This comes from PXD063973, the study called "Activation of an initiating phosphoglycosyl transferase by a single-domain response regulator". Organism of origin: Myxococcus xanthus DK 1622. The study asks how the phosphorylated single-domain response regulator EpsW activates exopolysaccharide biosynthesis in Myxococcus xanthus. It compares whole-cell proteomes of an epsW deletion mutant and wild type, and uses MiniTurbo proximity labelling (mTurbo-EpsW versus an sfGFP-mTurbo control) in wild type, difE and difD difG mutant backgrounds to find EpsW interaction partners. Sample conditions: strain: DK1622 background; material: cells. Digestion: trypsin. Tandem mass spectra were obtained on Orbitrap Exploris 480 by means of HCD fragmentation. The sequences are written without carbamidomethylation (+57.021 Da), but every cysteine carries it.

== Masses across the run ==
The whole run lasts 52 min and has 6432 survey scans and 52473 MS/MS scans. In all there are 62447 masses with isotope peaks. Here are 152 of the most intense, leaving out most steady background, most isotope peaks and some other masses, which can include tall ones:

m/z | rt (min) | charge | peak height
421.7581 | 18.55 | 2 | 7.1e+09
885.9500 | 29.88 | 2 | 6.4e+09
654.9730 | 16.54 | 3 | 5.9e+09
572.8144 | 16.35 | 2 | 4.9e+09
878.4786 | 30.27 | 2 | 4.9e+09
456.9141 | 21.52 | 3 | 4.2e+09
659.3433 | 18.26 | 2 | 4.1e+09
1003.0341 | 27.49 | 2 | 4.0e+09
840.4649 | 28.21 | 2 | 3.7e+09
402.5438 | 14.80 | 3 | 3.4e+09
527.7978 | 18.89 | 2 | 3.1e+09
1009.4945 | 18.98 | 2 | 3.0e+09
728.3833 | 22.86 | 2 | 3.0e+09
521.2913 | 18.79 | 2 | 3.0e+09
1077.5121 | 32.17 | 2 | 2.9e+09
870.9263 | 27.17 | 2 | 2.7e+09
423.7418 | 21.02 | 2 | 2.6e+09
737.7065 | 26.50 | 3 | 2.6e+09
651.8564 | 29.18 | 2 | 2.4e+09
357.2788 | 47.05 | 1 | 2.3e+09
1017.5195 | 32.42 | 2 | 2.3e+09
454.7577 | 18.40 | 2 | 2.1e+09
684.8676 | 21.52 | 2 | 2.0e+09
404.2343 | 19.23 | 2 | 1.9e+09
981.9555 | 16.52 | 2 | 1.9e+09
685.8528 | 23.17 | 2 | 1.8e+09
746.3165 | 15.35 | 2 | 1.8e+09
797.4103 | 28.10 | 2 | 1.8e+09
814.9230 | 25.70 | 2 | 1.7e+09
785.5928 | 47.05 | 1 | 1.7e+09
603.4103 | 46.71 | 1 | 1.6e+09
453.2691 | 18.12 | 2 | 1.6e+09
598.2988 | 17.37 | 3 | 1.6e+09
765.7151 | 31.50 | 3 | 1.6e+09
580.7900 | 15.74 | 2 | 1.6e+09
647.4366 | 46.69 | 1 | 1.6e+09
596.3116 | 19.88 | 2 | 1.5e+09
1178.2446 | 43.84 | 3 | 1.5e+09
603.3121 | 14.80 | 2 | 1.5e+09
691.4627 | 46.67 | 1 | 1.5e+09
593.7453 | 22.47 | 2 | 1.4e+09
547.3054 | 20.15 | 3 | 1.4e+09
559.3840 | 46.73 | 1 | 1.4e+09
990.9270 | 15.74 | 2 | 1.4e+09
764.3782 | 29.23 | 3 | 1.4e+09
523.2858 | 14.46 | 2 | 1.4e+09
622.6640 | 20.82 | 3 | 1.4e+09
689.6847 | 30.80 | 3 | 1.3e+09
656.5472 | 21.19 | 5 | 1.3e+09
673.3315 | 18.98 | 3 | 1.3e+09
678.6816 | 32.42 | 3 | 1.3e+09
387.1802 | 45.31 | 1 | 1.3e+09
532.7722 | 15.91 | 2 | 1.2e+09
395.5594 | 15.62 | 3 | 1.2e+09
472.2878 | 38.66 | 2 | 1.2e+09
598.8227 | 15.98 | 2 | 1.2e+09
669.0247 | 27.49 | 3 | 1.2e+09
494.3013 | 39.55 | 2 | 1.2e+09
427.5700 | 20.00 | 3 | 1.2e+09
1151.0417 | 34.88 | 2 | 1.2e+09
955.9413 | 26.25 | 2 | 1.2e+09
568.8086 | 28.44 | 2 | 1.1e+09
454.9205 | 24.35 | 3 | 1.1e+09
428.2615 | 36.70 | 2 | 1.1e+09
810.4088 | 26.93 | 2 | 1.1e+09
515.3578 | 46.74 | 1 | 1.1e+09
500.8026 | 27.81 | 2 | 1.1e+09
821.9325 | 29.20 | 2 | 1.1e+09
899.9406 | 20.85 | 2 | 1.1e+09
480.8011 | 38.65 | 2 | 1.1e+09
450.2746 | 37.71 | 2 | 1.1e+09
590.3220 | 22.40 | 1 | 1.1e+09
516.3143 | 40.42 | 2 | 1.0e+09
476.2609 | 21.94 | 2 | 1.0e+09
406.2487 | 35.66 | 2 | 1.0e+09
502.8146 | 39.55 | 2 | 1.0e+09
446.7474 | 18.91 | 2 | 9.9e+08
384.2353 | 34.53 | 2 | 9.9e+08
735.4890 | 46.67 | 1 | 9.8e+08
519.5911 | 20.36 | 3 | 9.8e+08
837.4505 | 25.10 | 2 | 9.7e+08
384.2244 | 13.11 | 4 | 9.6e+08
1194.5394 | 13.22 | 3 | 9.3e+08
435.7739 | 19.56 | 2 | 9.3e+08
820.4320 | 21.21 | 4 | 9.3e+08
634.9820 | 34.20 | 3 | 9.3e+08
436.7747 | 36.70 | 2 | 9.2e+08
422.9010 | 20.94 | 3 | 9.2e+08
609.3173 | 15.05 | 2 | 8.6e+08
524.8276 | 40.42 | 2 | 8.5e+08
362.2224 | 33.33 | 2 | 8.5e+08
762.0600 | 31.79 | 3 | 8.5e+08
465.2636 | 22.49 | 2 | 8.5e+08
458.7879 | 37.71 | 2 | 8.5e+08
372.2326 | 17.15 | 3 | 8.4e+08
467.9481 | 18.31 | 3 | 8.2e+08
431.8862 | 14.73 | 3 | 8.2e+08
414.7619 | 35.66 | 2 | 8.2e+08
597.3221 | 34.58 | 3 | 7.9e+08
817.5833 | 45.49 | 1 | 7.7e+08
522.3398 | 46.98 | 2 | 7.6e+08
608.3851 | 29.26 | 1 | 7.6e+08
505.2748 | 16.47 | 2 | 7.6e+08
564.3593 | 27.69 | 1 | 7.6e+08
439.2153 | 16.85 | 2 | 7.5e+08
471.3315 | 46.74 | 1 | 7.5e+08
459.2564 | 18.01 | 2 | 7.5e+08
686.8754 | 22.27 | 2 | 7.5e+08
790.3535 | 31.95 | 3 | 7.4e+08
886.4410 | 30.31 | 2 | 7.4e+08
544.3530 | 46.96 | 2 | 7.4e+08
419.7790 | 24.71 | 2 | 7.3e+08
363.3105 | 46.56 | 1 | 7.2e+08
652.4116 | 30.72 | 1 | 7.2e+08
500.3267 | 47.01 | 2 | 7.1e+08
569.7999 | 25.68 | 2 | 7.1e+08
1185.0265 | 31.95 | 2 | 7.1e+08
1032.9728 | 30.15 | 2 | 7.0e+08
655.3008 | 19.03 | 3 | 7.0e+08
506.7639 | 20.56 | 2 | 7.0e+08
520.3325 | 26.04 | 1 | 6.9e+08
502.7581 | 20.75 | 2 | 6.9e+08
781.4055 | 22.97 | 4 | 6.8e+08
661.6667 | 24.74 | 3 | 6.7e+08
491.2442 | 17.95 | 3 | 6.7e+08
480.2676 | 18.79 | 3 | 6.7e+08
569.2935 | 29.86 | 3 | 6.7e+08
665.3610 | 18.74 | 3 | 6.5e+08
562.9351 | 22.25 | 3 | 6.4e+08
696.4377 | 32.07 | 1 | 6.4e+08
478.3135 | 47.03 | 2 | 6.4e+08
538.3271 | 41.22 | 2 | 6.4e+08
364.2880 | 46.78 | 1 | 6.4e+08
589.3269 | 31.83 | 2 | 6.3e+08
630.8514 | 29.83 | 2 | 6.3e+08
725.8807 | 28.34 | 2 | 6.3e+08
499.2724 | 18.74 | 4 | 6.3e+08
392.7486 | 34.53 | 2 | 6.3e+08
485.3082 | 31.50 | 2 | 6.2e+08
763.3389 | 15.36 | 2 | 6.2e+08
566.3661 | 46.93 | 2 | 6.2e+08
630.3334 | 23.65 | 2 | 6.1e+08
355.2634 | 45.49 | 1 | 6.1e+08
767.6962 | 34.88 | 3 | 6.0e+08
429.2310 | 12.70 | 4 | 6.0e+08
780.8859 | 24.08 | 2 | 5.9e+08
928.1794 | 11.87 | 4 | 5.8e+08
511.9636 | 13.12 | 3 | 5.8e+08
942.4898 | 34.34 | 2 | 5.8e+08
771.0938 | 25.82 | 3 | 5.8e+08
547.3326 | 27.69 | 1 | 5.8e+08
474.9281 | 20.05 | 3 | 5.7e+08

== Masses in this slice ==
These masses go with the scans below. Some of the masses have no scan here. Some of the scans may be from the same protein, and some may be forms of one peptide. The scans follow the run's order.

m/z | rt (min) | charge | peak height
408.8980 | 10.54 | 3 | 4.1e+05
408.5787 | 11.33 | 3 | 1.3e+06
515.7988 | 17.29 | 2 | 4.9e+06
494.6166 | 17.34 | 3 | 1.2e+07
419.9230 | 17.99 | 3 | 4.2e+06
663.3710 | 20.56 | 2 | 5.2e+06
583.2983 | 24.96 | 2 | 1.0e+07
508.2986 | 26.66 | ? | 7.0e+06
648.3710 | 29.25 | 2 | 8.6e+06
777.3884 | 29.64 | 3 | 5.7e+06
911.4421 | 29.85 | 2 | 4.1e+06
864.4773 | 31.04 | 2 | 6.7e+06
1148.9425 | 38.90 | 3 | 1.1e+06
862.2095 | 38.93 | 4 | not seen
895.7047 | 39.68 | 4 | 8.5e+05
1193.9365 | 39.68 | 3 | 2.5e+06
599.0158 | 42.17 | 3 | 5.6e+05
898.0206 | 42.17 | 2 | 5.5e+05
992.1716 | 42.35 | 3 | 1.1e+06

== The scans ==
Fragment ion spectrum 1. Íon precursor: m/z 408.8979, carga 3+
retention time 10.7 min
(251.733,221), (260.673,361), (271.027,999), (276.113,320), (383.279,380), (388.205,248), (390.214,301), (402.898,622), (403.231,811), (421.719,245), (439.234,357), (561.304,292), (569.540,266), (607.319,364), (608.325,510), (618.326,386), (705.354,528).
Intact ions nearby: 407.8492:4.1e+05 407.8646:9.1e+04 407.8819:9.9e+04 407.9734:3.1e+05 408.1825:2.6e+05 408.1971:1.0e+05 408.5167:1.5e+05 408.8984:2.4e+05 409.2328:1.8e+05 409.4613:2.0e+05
Peak annotations: 561.30 y5; 618.33 y6; 705.35 y7; 383.28 b3; 260.67 b4^2; 390.21 b7^2; 402.90 prec-18^3; 403.23 prec-18^3 iso1
Candidate: RIIHSGDITGR
Assignment confidence: confident, 99%
Source protein: L-aspartate oxidase (nadB, Q1D3H8)

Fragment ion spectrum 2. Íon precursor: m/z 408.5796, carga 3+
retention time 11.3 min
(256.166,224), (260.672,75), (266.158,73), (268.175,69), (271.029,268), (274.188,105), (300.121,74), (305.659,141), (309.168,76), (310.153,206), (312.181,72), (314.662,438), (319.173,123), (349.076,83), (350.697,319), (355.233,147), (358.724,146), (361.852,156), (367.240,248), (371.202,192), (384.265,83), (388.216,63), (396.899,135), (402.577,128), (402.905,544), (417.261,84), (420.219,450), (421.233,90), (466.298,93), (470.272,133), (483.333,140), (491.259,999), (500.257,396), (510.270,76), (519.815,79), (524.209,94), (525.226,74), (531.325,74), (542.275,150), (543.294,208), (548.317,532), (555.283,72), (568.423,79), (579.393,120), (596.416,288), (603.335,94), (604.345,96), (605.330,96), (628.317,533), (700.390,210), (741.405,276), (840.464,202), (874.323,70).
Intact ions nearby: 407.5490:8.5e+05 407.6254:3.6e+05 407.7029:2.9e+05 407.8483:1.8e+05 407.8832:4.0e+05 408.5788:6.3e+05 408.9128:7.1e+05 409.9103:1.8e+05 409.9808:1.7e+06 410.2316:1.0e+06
Peak annotations: 319.17 y3; 420.22 y4; 491.26 y5; 628.32 y6; 314.66 y6^2; 741.41 y7; 371.20 y7^2; 840.46 y8; 470.27 y9^2; 519.82 y10^2; 548.32 y11^2; 384.27 b4; 483.33 b5; 596.42 b6; 367.24 b7^2; 305.66 y6-18^2; 466.30 b5-17; 579.39 b6-17; 358.72 b7-17^2; 568.42 a6; 402.58 prec-18^3; 402.91 prec-17^3; 256.17 internal GVV; 310.15 internal HAT; 355.23 internal GVVV
Candidate: KGVVVLHATGSR
Assignment confidence: confident, 99%
Source protein: Uncharacterized protein (MXAN_4674, Q1D3D3)

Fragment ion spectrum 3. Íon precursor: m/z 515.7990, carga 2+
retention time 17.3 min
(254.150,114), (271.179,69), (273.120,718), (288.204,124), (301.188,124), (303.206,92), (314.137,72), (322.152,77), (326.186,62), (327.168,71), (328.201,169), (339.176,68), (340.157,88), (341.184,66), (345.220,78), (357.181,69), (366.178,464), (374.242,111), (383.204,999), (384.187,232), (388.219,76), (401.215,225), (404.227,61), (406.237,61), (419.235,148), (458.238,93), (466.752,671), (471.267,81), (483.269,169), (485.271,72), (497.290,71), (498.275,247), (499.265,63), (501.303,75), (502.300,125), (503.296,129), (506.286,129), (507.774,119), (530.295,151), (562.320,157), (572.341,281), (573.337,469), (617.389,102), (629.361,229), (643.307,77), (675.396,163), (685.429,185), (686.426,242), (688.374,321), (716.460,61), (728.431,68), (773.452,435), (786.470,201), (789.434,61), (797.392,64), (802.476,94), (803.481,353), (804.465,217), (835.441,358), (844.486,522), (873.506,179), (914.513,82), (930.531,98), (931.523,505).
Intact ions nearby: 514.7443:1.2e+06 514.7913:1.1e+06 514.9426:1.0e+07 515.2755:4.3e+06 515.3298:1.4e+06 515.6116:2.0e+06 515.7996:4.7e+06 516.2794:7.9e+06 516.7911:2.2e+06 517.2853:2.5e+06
Peak annotations: 303.21 y3; 374.24 y4; 502.30 y5; 573.34 y6; 686.43 y7; 773.45 y8; 844.49 y9; 931.52 y10; 485.27 y5-17; 327.17 b4-18
Candidate: VSASLAQAVGK
Assignment confidence: confident, 99%
Source protein: Uncharacterized protein (MXAN_4674, Q1D3D3)
Likely interfering peptide: TGSTLALSGPK (2+, m/z 516.29): 301.19 y3; 388.22 y4; 501.30 y5; 572.34 y6; 685.43 y7; 786.47 y8; 873.51 y9; 930.53 y10

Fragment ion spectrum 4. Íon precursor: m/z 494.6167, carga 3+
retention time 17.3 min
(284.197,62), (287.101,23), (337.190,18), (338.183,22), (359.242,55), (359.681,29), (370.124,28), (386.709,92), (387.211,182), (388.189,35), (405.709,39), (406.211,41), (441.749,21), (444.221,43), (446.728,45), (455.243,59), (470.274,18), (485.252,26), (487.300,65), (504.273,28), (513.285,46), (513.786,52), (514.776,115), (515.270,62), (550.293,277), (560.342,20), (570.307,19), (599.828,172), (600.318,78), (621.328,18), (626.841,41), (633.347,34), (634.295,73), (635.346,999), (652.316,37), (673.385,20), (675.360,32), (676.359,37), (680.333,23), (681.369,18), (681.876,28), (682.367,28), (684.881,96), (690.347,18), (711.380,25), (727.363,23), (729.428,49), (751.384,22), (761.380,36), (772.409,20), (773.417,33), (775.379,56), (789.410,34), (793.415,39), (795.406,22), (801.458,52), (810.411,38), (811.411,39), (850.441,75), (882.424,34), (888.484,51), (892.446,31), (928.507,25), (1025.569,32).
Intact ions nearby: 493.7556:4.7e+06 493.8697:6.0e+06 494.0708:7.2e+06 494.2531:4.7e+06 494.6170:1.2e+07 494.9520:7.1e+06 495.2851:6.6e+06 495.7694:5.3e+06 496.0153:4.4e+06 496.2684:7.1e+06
Peak annotations: 514.78 y9^2; 550.29 y10^2; 599.83 y11^2; 635.35 y12^2; 684.88 y13^2; 284.20 b3; 727.36 y6-17
Candidate: LVAVAGQVCGPVRR
Assignment confidence: fairly confident, 90%
Source protein: Uncharacterized protein (MXAN_4674, Q1D3D3)

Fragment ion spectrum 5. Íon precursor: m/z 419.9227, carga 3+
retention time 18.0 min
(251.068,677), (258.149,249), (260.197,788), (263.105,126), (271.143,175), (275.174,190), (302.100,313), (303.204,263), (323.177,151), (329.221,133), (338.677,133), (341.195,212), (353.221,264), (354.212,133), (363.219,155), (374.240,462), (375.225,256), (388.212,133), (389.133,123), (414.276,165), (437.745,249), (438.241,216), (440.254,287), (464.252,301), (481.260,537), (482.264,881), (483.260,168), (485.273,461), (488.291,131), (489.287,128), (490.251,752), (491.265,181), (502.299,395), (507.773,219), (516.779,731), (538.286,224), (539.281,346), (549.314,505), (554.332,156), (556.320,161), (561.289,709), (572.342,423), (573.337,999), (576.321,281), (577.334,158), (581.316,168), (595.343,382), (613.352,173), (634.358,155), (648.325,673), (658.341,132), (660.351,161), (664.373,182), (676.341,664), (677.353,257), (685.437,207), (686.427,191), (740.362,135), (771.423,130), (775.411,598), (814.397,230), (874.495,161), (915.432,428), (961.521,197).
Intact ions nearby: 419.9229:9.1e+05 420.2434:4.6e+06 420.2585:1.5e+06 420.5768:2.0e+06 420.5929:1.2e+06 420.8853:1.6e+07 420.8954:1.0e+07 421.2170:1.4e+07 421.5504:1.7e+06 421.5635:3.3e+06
Compared with scan 3, the neutral mass is about 227.16 Da heavier. Recurring here: that scan's y3, y4, y5, y6 and y7.
Peak annotations: 303.20 y3; 374.24 y4; 502.30 y5; 573.34 y6; 686.43 y7; 414.28 b4; 572.34 b6; 685.44 b7; 556.32 b12^2; 485.27 y5-17; 554.33 b6-18
Candidate: VKVSASLAQAVGK
Assignment confidence: confident, 99%
Source protein: Uncharacterized protein (MXAN_4674, Q1D3D3)
Likely interfering peptide: ELKELSADDLK (3+, m/z 420.90): 260.20 y2; 375.23 y3; 490.25 y4; 561.29 y5; 648.33 y6; 771.42 b7

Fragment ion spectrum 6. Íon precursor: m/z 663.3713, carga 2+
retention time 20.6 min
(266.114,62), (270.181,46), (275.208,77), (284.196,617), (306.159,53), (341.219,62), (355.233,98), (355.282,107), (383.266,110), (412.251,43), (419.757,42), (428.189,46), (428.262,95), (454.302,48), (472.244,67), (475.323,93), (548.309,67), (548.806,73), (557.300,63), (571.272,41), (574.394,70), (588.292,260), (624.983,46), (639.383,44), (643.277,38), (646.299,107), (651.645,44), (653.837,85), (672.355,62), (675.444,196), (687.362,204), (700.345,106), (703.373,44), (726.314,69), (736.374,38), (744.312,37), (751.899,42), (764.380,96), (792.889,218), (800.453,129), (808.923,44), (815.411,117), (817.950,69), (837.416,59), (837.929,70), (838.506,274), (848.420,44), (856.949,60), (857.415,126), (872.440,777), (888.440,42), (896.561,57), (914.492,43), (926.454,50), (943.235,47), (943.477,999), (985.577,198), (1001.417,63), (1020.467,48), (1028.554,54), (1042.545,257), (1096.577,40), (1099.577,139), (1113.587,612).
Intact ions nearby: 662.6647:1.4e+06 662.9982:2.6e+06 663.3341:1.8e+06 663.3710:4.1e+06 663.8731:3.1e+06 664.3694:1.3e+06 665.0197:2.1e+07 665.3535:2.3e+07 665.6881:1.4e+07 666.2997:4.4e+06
Against scan 4, this peptide measures about 156.10 Da lighter. Shared peaks include that scan's b3. Moved by the same mass, divided by the ion's charge: scan 4's y10^2 to 472.24 (y9^2 here), y12^2 to 557.30 (y11^2 here).
Peak annotations: 428.26 y4; 588.29 y5; 687.36 y6; 872.44 y8; 943.48 y9; 472.24 y9^2; 1042.55 y10; 1113.59 y11; 557.30 y11^2; 284.20 b3; 383.27 b4; 454.30 b5; 639.38 b7; 571.27 y5-17; 926.45 y9-17; 270.18 internal VAV; 341.22 internal VAVA
Candidate: LVAVAGQVCGPVR
Assignment confidence: confident, 99%
Source protein: Uncharacterized protein (MXAN_4674, Q1D3D3)

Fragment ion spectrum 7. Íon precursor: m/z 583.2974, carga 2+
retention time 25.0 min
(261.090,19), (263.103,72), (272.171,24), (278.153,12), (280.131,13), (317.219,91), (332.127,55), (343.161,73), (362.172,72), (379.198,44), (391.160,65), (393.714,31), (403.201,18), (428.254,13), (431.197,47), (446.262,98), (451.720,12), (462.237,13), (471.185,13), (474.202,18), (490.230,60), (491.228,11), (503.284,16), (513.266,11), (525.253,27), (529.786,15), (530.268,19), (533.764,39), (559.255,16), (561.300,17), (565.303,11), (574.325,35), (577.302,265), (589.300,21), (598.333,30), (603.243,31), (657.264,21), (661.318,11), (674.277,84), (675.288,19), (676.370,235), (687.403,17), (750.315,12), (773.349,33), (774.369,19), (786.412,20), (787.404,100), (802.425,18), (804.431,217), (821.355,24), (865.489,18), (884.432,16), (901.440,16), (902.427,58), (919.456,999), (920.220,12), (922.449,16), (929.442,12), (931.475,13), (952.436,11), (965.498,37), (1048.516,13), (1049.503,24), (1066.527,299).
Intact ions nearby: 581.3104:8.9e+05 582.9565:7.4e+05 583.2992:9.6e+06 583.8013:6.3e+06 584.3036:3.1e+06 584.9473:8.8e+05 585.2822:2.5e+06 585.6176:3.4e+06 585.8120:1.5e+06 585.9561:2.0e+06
Peak annotations: 317.22 y3; 446.26 y4; 577.30 y5; 676.37 y6; 804.43 y7; 919.46 y8; 1066.53 y9; 533.76 y9^2; 362.17 b3; 490.23 b4; 589.30 b5; 428.25 y4-18; 786.41 y7-18; 787.40 y7-17; 393.71 y7-18^2; 901.44 y8-18; 902.43 y8-17; 451.72 y8-17^2; 1048.52 y9-18; 1049.50 y9-17; 525.25 y9-17^2; 462.24 a4; 261.09 internal ME; 263.10 internal FD; 332.13 internal MEA; 343.16 internal DQV; 391.16 internal FDQ; 431.20 internal VMEA; 474.20 internal DQVM
Candidate: VFDQVMEAVK
Assignment confidence: confident, 99%
Source protein: Uncharacterized protein (MXAN_4674, Q1D3D3)

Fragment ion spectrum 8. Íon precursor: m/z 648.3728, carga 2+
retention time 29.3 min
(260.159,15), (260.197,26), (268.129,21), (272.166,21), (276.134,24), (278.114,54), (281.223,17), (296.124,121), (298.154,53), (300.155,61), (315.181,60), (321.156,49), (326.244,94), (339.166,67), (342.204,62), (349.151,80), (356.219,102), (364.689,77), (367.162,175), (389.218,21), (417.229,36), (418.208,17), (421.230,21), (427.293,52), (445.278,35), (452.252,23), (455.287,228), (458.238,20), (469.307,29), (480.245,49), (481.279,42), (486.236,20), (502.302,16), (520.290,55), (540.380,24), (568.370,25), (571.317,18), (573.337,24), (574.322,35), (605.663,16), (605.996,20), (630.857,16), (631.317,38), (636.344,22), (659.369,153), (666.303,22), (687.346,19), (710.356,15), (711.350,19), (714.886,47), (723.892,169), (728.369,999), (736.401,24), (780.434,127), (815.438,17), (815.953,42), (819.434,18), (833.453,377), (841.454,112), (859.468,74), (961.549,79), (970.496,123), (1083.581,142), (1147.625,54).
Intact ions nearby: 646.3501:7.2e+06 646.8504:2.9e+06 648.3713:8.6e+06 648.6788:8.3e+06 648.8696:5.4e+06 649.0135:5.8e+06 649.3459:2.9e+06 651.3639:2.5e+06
Peak annotations: 418.21 y4; 631.32 y7; 728.37 y8; 364.69 y8^2; 841.45 y9; 421.23 y9^2; 970.50 y10; 1083.58 y11; 326.24 b3; 455.29 b4; 568.37 b5; 710.36 y8-18; 711.35 y8-17; 427.29 a4; 540.38 a5; 342.20 internal VLE; 356.22 internal LEI
Candidate: LVLEIPGGVAGDR
Assignment confidence: fairly confident, 90%
Source protein: Uncharacterized protein (MXAN_4674, Q1D3D3)

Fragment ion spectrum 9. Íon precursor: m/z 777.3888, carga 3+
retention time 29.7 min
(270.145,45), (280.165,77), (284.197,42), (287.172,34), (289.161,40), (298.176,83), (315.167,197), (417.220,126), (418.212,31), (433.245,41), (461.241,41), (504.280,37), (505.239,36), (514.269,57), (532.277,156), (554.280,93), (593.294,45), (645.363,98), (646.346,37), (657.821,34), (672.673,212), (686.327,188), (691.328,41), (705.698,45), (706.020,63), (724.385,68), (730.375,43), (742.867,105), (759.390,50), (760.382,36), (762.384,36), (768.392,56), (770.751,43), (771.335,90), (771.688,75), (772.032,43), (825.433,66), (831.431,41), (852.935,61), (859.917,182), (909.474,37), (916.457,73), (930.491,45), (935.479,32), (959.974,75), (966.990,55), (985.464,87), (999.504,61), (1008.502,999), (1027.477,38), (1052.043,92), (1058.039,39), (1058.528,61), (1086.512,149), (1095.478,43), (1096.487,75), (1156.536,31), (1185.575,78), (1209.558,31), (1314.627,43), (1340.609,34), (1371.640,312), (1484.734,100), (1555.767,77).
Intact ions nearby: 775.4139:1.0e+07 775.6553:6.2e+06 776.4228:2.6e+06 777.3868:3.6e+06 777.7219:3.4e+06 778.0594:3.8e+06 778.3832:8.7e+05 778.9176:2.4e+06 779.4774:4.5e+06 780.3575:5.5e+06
Peak annotations: 289.16 y2; 417.22 y4; 554.28 y5; 724.39 y7; 825.43 y8; 985.46 y9; 1086.51 y10; 1185.58 y11; 593.29 y11^2; 1314.63 y12; 657.82 y12^2; 1371.64 y13; 686.33 y13^2; 1484.73 y14; 742.87 y14^2; 1555.77 y15; 859.92 y16^2; 916.46 y17^2; 959.97 y18^2; 1008.50 y19^2; 672.67 y19^3; 1058.04 y20^2; 705.70 y20^3; 315.17 b3; 287.17 a3; 280.17 internal PSL-18; 298.18 internal PSL; 461.24 internal PSLY; 532.28 internal PSLYA; 645.36 internal PSLYAI
Candidate: TNVPSLYAIGEVTCTGLHGANR
Assignment confidence: confident, 99%
Source protein: L-aspartate oxidase (nadB, Q1D3H8)

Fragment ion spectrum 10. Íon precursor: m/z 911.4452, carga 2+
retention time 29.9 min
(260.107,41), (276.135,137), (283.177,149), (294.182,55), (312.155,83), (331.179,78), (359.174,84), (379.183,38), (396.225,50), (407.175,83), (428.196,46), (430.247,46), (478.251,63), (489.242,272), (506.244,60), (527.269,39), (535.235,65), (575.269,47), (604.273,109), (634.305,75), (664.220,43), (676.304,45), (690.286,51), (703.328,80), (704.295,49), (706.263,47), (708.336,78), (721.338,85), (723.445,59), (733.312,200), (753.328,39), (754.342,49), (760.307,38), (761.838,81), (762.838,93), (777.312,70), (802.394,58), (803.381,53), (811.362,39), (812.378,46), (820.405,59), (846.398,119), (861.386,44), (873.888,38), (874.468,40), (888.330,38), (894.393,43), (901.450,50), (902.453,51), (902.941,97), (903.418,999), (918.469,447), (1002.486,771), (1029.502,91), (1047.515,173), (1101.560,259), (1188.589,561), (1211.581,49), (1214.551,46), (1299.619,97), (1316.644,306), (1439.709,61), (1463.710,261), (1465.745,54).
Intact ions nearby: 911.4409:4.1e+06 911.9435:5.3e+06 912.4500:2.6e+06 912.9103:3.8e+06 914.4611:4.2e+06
Peak annotations: 489.24 y4; 604.27 y5; 733.31 y6; 846.40 y7; 903.42 y8; 1002.49 y9; 1101.56 y10; 1188.59 y11; 1316.64 y12; 1463.71 y13; 359.17 b4; 506.24 b5; 634.31 b6; 721.34 b7; 820.41 b8; 1299.62 y12-17; 703.33 b7-18; 802.39 b8-18; 803.38 b8-17; 331.18 a4; 478.25 a5; 260.11 internal AGM; 276.14 internal FQ; 407.18 internal MFQ
Candidate: VAGMFQSVVGLEDGQER
Assignment confidence: confident, 99%
Source protein: Uncharacterized protein (MXAN_4674, Q1D3D3)

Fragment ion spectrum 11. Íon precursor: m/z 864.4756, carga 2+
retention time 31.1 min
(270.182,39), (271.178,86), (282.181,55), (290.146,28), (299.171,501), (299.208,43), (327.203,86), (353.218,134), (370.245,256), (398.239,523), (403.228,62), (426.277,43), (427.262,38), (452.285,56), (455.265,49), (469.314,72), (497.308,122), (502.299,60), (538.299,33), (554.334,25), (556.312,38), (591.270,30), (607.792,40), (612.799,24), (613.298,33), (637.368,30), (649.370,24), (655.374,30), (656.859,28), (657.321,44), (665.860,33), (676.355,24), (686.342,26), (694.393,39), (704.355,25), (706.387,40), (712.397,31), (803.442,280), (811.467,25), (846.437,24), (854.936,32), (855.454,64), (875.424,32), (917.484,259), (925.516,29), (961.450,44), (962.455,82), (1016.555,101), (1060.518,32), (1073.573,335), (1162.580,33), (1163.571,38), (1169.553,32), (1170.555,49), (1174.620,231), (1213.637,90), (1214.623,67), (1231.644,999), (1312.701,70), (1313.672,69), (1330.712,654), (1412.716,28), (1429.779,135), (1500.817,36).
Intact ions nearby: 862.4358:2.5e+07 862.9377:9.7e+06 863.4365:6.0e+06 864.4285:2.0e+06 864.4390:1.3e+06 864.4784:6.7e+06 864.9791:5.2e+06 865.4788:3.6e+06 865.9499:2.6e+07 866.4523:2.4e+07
Peak annotations: 290.15 y2; 403.23 y3; 502.30 y4; 649.37 y5; 706.39 y6; 803.44 y7; 917.48 y8; 1016.56 y9; 1073.57 y10; 1174.62 y11; 1231.64 y12; 1330.71 y13; 665.86 y13^2; 1429.78 y14; 1500.82 y15; 299.17 b4; 398.24 b5; 497.31 b6; 554.33 b7; 655.37 b8; 712.40 b9; 811.47 b10; 925.52 b11; 1213.64 y12-18; 1214.62 y12-17; 1312.70 y13-18; 656.86 y13-18^2; 637.37 b8-18; 694.39 b9-18; 271.18 a4; 370.25 a5; 469.31 a6; 270.18 internal VAV; 327.20 internal GVAV
Candidate: AGVAVVGTGVNPGFVLDR
Assignment confidence: confident, 99%
Source protein: Uncharacterized protein (MXAN_4674, Q1D3D3)

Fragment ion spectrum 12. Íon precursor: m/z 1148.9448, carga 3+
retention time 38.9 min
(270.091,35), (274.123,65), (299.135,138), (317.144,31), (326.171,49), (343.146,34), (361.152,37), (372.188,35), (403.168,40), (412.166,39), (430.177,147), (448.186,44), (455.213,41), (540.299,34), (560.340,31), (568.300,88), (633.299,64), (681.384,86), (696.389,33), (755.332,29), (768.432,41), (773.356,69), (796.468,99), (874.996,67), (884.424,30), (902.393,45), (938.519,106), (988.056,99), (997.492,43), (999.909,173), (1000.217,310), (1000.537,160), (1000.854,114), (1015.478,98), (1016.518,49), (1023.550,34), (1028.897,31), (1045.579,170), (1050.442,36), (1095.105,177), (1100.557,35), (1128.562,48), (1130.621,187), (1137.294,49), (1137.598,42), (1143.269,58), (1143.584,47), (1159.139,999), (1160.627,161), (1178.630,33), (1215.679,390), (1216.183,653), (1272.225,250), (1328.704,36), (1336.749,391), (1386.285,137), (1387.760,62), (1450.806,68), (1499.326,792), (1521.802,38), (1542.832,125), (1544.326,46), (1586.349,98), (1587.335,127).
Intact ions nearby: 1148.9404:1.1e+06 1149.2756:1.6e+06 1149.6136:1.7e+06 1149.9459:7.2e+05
Peak annotations: 796.47 y8; 1178.63 y12; 696.39 y14^2; 938.52 y19^2; 988.06 y20^2; 1045.58 y21^2; 1095.11 y22^2; 1130.62 y23^2; 1159.14 y24^2; 1215.68 y25^2; 1272.23 y26^2; 1336.75 y27^2; 1386.29 y28^2; 1450.81 y29^2; 1499.33 y30^2; 1542.83 y31^2; 1586.35 y32^2; 274.12 b3; 361.15 b4; 448.19 b5; 773.36 b8; 902.39 b9; 1015.48 b10; 1128.56 b11; 1587.34 b33^2; 1160.63 y12-18; 343.15 b4-18; 430.18 b5-18; 755.33 b8-18; 1143.27 prec-17^3; 326.17 internal PEV; 372.19 internal VQSG; 403.17 internal MSSP; 455.21 internal PEVE; 568.30 internal PEVEL; 681.38 internal PEVELI; 1216.18 y25^2 iso1
Candidate: AAMSSPEVELIGAVDVQSGLVGRPLGDVLGSPAPR
Assignment confidence: confident, 99%
Source protein: Uncharacterized protein (MXAN_4674, Q1D3D3)

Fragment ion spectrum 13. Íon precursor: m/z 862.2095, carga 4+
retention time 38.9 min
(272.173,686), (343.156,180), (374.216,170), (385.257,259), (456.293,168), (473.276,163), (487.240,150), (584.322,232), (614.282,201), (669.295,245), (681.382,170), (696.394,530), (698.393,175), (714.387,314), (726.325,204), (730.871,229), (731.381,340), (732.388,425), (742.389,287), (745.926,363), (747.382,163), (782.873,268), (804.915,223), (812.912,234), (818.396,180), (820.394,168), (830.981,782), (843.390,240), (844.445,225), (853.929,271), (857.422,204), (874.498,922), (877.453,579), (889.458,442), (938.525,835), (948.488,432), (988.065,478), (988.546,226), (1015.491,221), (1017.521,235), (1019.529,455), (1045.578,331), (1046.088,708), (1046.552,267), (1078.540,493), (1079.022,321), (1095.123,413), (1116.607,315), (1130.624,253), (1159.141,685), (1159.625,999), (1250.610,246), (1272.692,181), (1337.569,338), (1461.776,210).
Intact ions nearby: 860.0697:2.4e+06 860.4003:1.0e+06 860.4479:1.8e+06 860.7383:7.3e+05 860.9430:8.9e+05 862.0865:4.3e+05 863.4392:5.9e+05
Peak annotations: 272.17 y2; 584.32 y6; 696.39 y14^2; 745.93 y15^2; 830.98 y17^2; 874.50 y18^2; 938.53 y19^2; 988.07 y20^2; 1045.58 y21^2; 1095.12 y22^2; 1130.62 y23^2; 1159.14 y24^2; 1015.49 b10; 681.38 internal PEVELI; 1046.09 y21^2 iso1
Candidate: AAMSSPEVELIGAVDVQSGLVGRPLGDVLGSPAPR isolated at M+1
Assignment confidence: fairly confident, 90%
Source protein: Uncharacterized protein (MXAN_4674, Q1D3D3)

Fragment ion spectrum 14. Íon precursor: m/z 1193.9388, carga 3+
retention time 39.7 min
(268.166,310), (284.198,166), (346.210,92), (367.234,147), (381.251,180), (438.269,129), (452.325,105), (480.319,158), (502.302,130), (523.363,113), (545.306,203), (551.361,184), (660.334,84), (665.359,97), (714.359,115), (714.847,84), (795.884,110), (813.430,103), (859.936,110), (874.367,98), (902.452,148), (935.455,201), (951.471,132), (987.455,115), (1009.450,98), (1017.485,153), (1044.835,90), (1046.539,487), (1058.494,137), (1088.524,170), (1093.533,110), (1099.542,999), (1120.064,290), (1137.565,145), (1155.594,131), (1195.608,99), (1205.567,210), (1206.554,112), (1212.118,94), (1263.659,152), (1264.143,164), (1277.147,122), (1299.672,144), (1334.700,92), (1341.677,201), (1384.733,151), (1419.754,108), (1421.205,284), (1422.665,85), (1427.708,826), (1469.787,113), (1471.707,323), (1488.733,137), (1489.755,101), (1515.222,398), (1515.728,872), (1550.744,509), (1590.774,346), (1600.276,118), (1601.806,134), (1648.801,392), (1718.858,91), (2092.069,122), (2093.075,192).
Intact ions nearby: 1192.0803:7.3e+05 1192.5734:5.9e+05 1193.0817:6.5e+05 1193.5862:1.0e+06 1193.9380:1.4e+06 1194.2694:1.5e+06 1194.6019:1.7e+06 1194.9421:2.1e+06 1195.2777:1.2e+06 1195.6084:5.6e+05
Peak annotations: 346.21 y3; 545.31 y5; 660.33 y6; 902.45 y8; 1017.49 y9; 1088.52 y10; 1427.71 y13; 714.36 y13^2; 1590.77 y14; 795.88 y14^2; 1718.86 y15; 859.94 y15^2; 2092.07 y18; 1046.54 y18^2; 1120.06 y19^2; 1155.59 y20^2; 1212.12 y21^2; 1421.21 y24^2; 1471.71 y25^2; 1515.22 y26^2; 1550.74 y27^2; 1600.28 y28^2; 1648.80 y29^2; 1099.54 y29^3; 284.20 b3; 381.25 b4; 480.32 b5; 551.36 b6; 1341.68 b13; 1488.73 b14; 452.33 a5; 523.36 a6; 268.17 internal GLP; 367.23 internal GLPV; 502.30 internal PYLK; 1515.73 y26^2 iso1; 2093.08 y18 iso1
Candidate: LGLPVASTCEELAFPYLKYPELADELDQAAQK
Assignment confidence: confident, 99%
Source protein: Uncharacterized protein (MXAN_4674, Q1D3D3)

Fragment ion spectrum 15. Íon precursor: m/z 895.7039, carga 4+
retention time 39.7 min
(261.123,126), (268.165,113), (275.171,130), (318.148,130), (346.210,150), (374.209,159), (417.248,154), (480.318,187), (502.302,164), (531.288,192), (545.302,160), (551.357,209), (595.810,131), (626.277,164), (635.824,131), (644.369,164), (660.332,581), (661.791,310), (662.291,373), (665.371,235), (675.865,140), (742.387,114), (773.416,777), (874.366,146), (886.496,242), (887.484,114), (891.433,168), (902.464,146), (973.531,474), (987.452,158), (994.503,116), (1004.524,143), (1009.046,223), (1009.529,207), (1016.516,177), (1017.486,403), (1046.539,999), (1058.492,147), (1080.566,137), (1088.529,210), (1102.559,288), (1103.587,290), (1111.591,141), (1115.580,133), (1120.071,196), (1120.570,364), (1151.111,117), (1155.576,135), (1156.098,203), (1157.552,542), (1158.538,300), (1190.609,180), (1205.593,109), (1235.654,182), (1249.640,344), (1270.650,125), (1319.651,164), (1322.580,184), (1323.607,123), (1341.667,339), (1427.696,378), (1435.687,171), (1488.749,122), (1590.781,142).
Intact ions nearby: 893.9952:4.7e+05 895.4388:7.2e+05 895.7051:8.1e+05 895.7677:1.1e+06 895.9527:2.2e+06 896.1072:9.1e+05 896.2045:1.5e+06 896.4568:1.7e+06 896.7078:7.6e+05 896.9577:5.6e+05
Same neutral mass as scan 14, in a different charge state and at about the same time. Recurring here: that scan's y8, y9, y10, y13, y14, y18^2, y19^2 and y20^2.
Peak annotations: 275.17 y2; 346.21 y3; 417.25 y4; 545.30 y5; 660.33 y6; 773.42 y7; 902.46 y8; 1017.49 y9; 1088.53 y10; 1427.70 y13; 1590.78 y14; 1046.54 y18^2; 1120.07 y19^2; 1155.58 y20^2; 480.32 b5; 551.36 b6; 1157.55 b11; 1270.65 b12; 1341.67 b13; 1488.75 b14; 891.43 prec-17^4; 261.12 internal PY; 268.17 internal GLP; 374.21 internal PYL; 502.30 internal PYLK; 665.37 internal PYLKY; 1120.57 y19^2 iso1
Candidate: LGLPVASTCEELAFPYLKYPELADELDQAAQK
Assignment confidence: confident, 99%
Source protein: Uncharacterized protein (MXAN_4674, Q1D3D3)

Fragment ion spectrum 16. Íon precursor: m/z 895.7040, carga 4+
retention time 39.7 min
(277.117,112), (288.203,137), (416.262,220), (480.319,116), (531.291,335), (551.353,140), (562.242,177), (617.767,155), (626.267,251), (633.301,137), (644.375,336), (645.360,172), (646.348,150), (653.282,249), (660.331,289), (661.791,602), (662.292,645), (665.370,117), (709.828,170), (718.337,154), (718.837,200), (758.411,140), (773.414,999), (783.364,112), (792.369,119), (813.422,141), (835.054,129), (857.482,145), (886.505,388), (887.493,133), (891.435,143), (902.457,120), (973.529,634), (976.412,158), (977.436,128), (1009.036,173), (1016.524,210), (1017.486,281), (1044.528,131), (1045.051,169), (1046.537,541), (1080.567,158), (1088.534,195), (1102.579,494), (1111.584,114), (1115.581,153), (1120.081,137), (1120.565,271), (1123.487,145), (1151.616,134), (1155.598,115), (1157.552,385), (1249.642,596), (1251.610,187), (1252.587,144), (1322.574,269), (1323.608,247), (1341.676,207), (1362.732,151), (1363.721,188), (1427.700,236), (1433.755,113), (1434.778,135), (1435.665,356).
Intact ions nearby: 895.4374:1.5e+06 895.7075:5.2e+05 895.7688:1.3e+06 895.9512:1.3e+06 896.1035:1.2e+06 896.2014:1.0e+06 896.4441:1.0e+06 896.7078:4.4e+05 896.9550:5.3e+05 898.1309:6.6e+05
Same precursor as scan 15 and at about the same time. The peaks in common include that scan's y7, y8, y9, y10, y13, y18^2, y19^2 and y20^2.
Peak annotations: 660.33 y6; 773.41 y7; 902.46 y8; 1017.49 y9; 1088.53 y10; 1427.70 y13; 1046.54 y18^2; 1120.08 y19^2; 1155.60 y20^2; 480.32 b5; 551.35 b6; 1157.55 b11; 1341.68 b13; 891.44 prec-17^4; 665.37 internal PYLKY
Candidate: LGLPVASTCEELAFPYLKYPELADELDQAAQK
Assignment confidence: fairly confident, 90%
Source protein: Uncharacterized protein (MXAN_4674, Q1D3D3)

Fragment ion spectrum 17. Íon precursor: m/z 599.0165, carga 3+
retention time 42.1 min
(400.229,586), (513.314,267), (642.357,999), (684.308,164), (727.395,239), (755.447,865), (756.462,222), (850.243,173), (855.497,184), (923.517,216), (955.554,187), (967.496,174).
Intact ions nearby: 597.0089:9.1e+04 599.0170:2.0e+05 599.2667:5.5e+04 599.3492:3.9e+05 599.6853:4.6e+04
Peak annotations: 400.23 y4; 513.31 y5; 642.36 y6; 755.45 y7; 955.55 y9; 727.40 b8; 923.52 b10-18
Candidate: LTAAEAGLLTVLELPAGR
Assignment confidence: fairly confident, 90%
Source protein: Uncharacterized protein (MXAN_4674, Q1D3D3)

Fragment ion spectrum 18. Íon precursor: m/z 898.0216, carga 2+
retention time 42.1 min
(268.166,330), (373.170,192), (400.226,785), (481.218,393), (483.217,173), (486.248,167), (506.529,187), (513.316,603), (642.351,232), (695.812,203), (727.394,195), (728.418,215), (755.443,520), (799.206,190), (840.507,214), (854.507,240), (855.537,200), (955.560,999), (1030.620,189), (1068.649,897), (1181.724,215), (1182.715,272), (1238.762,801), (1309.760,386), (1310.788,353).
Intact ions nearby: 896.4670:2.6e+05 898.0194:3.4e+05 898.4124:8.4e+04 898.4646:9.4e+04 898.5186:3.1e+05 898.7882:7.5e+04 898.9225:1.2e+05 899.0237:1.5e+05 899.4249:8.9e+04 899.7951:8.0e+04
The same neutral mass as scan 17, in a different charge state and at about the same time. The peaks in common include scan 17's b8, y4, y5, y6, y7 and y9.
Peak annotations: 400.23 y4; 513.32 y5; 642.35 y6; 755.44 y7; 854.51 y8; 955.56 y9; 1068.65 y10; 1181.72 y11; 1238.76 y12; 1309.76 y13; 486.25 b5; 727.39 b8; 268.17 b3-18; 373.17 internal TAAE
Candidate: LTAAEAGLLTVLELPAGR
Assignment confidence: confident, 99%
Source protein: Uncharacterized protein (MXAN_4674, Q1D3D3)

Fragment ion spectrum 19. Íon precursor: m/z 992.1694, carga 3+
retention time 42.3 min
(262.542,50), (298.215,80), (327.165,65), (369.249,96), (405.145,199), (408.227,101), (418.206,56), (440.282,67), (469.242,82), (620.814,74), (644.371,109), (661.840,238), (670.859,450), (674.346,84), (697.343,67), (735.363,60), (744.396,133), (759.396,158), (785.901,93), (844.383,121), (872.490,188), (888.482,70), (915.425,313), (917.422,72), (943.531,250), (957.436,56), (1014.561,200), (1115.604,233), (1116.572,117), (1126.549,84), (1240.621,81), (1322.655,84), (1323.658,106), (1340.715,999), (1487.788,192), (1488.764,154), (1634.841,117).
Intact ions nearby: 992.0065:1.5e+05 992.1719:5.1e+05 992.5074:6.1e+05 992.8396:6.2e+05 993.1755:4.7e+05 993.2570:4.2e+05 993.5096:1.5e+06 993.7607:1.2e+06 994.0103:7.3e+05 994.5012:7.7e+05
Peak annotations: 418.21 y3; 644.37 y5; 759.40 y6; 872.49 y7; 943.53 y8; 1014.56 y9; 1115.60 y10; 1340.72 y12; 670.86 y12^2; 1487.79 y13; 744.40 y13^2; 1634.84 y14; 298.22 b3; 369.25 b4; 440.28 b5; 844.38 b8; 915.43 b9; 697.34 b7-18; 1322.66 b13-18; 327.17 internal PQT; 469.24 internal PQTAA; 1323.66 b13-18 iso1
Candidate: ALLAACDEAPNITFFPQTAAIDLIQDR
Assignment confidence: confident, 99%
Source protein: L-aspartate oxidase (nadB, Q1D3H8)

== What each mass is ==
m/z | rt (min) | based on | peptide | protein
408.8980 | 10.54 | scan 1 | RIIHSGDITGR | nadB
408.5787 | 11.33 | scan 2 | KGVVVLHATGSR | Uncharacterized protein (Q1D3D3)
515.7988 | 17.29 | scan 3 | VSASLAQAVGK | Uncharacterized protein (Q1D3D3)
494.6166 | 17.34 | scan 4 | LVAVAGQVCGPVRR | Uncharacterized protein (Q1D3D3)
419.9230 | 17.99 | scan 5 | VKVSASLAQAVGK | Uncharacterized protein (Q1D3D3)
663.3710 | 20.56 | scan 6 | LVAVAGQVCGPVR | Uncharacterized protein (Q1D3D3)
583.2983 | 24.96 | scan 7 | VFDQVMEAVK | Uncharacterized protein (Q1D3D3)
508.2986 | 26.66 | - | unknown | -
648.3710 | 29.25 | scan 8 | LVLEIPGGVAGDR | Uncharacterized protein (Q1D3D3)
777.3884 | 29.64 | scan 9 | TNVPSLYAIGEVTCTGLHGANR | nadB
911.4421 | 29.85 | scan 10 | VAGMFQSVVGLEDGQER | Uncharacterized protein (Q1D3D3)
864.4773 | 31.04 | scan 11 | AGVAVVGTGVNPGFVLDR | Uncharacterized protein (Q1D3D3)
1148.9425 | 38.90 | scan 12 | AAMSSPEVELIGAVDVQSGLVGRPLGDVLGSPAPR | Uncharacterized protein (Q1D3D3)
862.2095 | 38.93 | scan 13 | AAMSSPEVELIGAVDVQSGLVGRPLGDVLGSPAPR isolated at M+1 | Uncharacterized protein (Q1D3D3)
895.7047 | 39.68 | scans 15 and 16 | LGLPVASTCEELAFPYLKYPELADELDQAAQK | Uncharacterized protein (Q1D3D3)
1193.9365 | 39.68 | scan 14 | LGLPVASTCEELAFPYLKYPELADELDQAAQK | Uncharacterized protein (Q1D3D3)
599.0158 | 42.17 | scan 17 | LTAAEAGLLTVLELPAGR | Uncharacterized protein (Q1D3D3)
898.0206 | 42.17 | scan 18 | LTAAEAGLLTVLELPAGR | Uncharacterized protein (Q1D3D3)
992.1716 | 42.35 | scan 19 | ALLAACDEAPNITFFPQTAAIDLIQDR | nadB

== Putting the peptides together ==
- Scans 1, 9 and 19: 3 peptides of L-aspartate oxidase (nadB, Q1D3H8). These scans cover residues 120-130, 135-161 and 356-377 of its 529 residues.
- Scans 2, 3, 4, 5, 6, 7, 8, 10, 11, 12, 13, 14, 15, 16, 17 and 18: 12 peptides of Uncharacterized protein (MXAN_4674, Q1D3D3). These scans cover residues 18-65, 67-78, 82-155, 241-257, 283-295 and 308-325 of its 325 residues.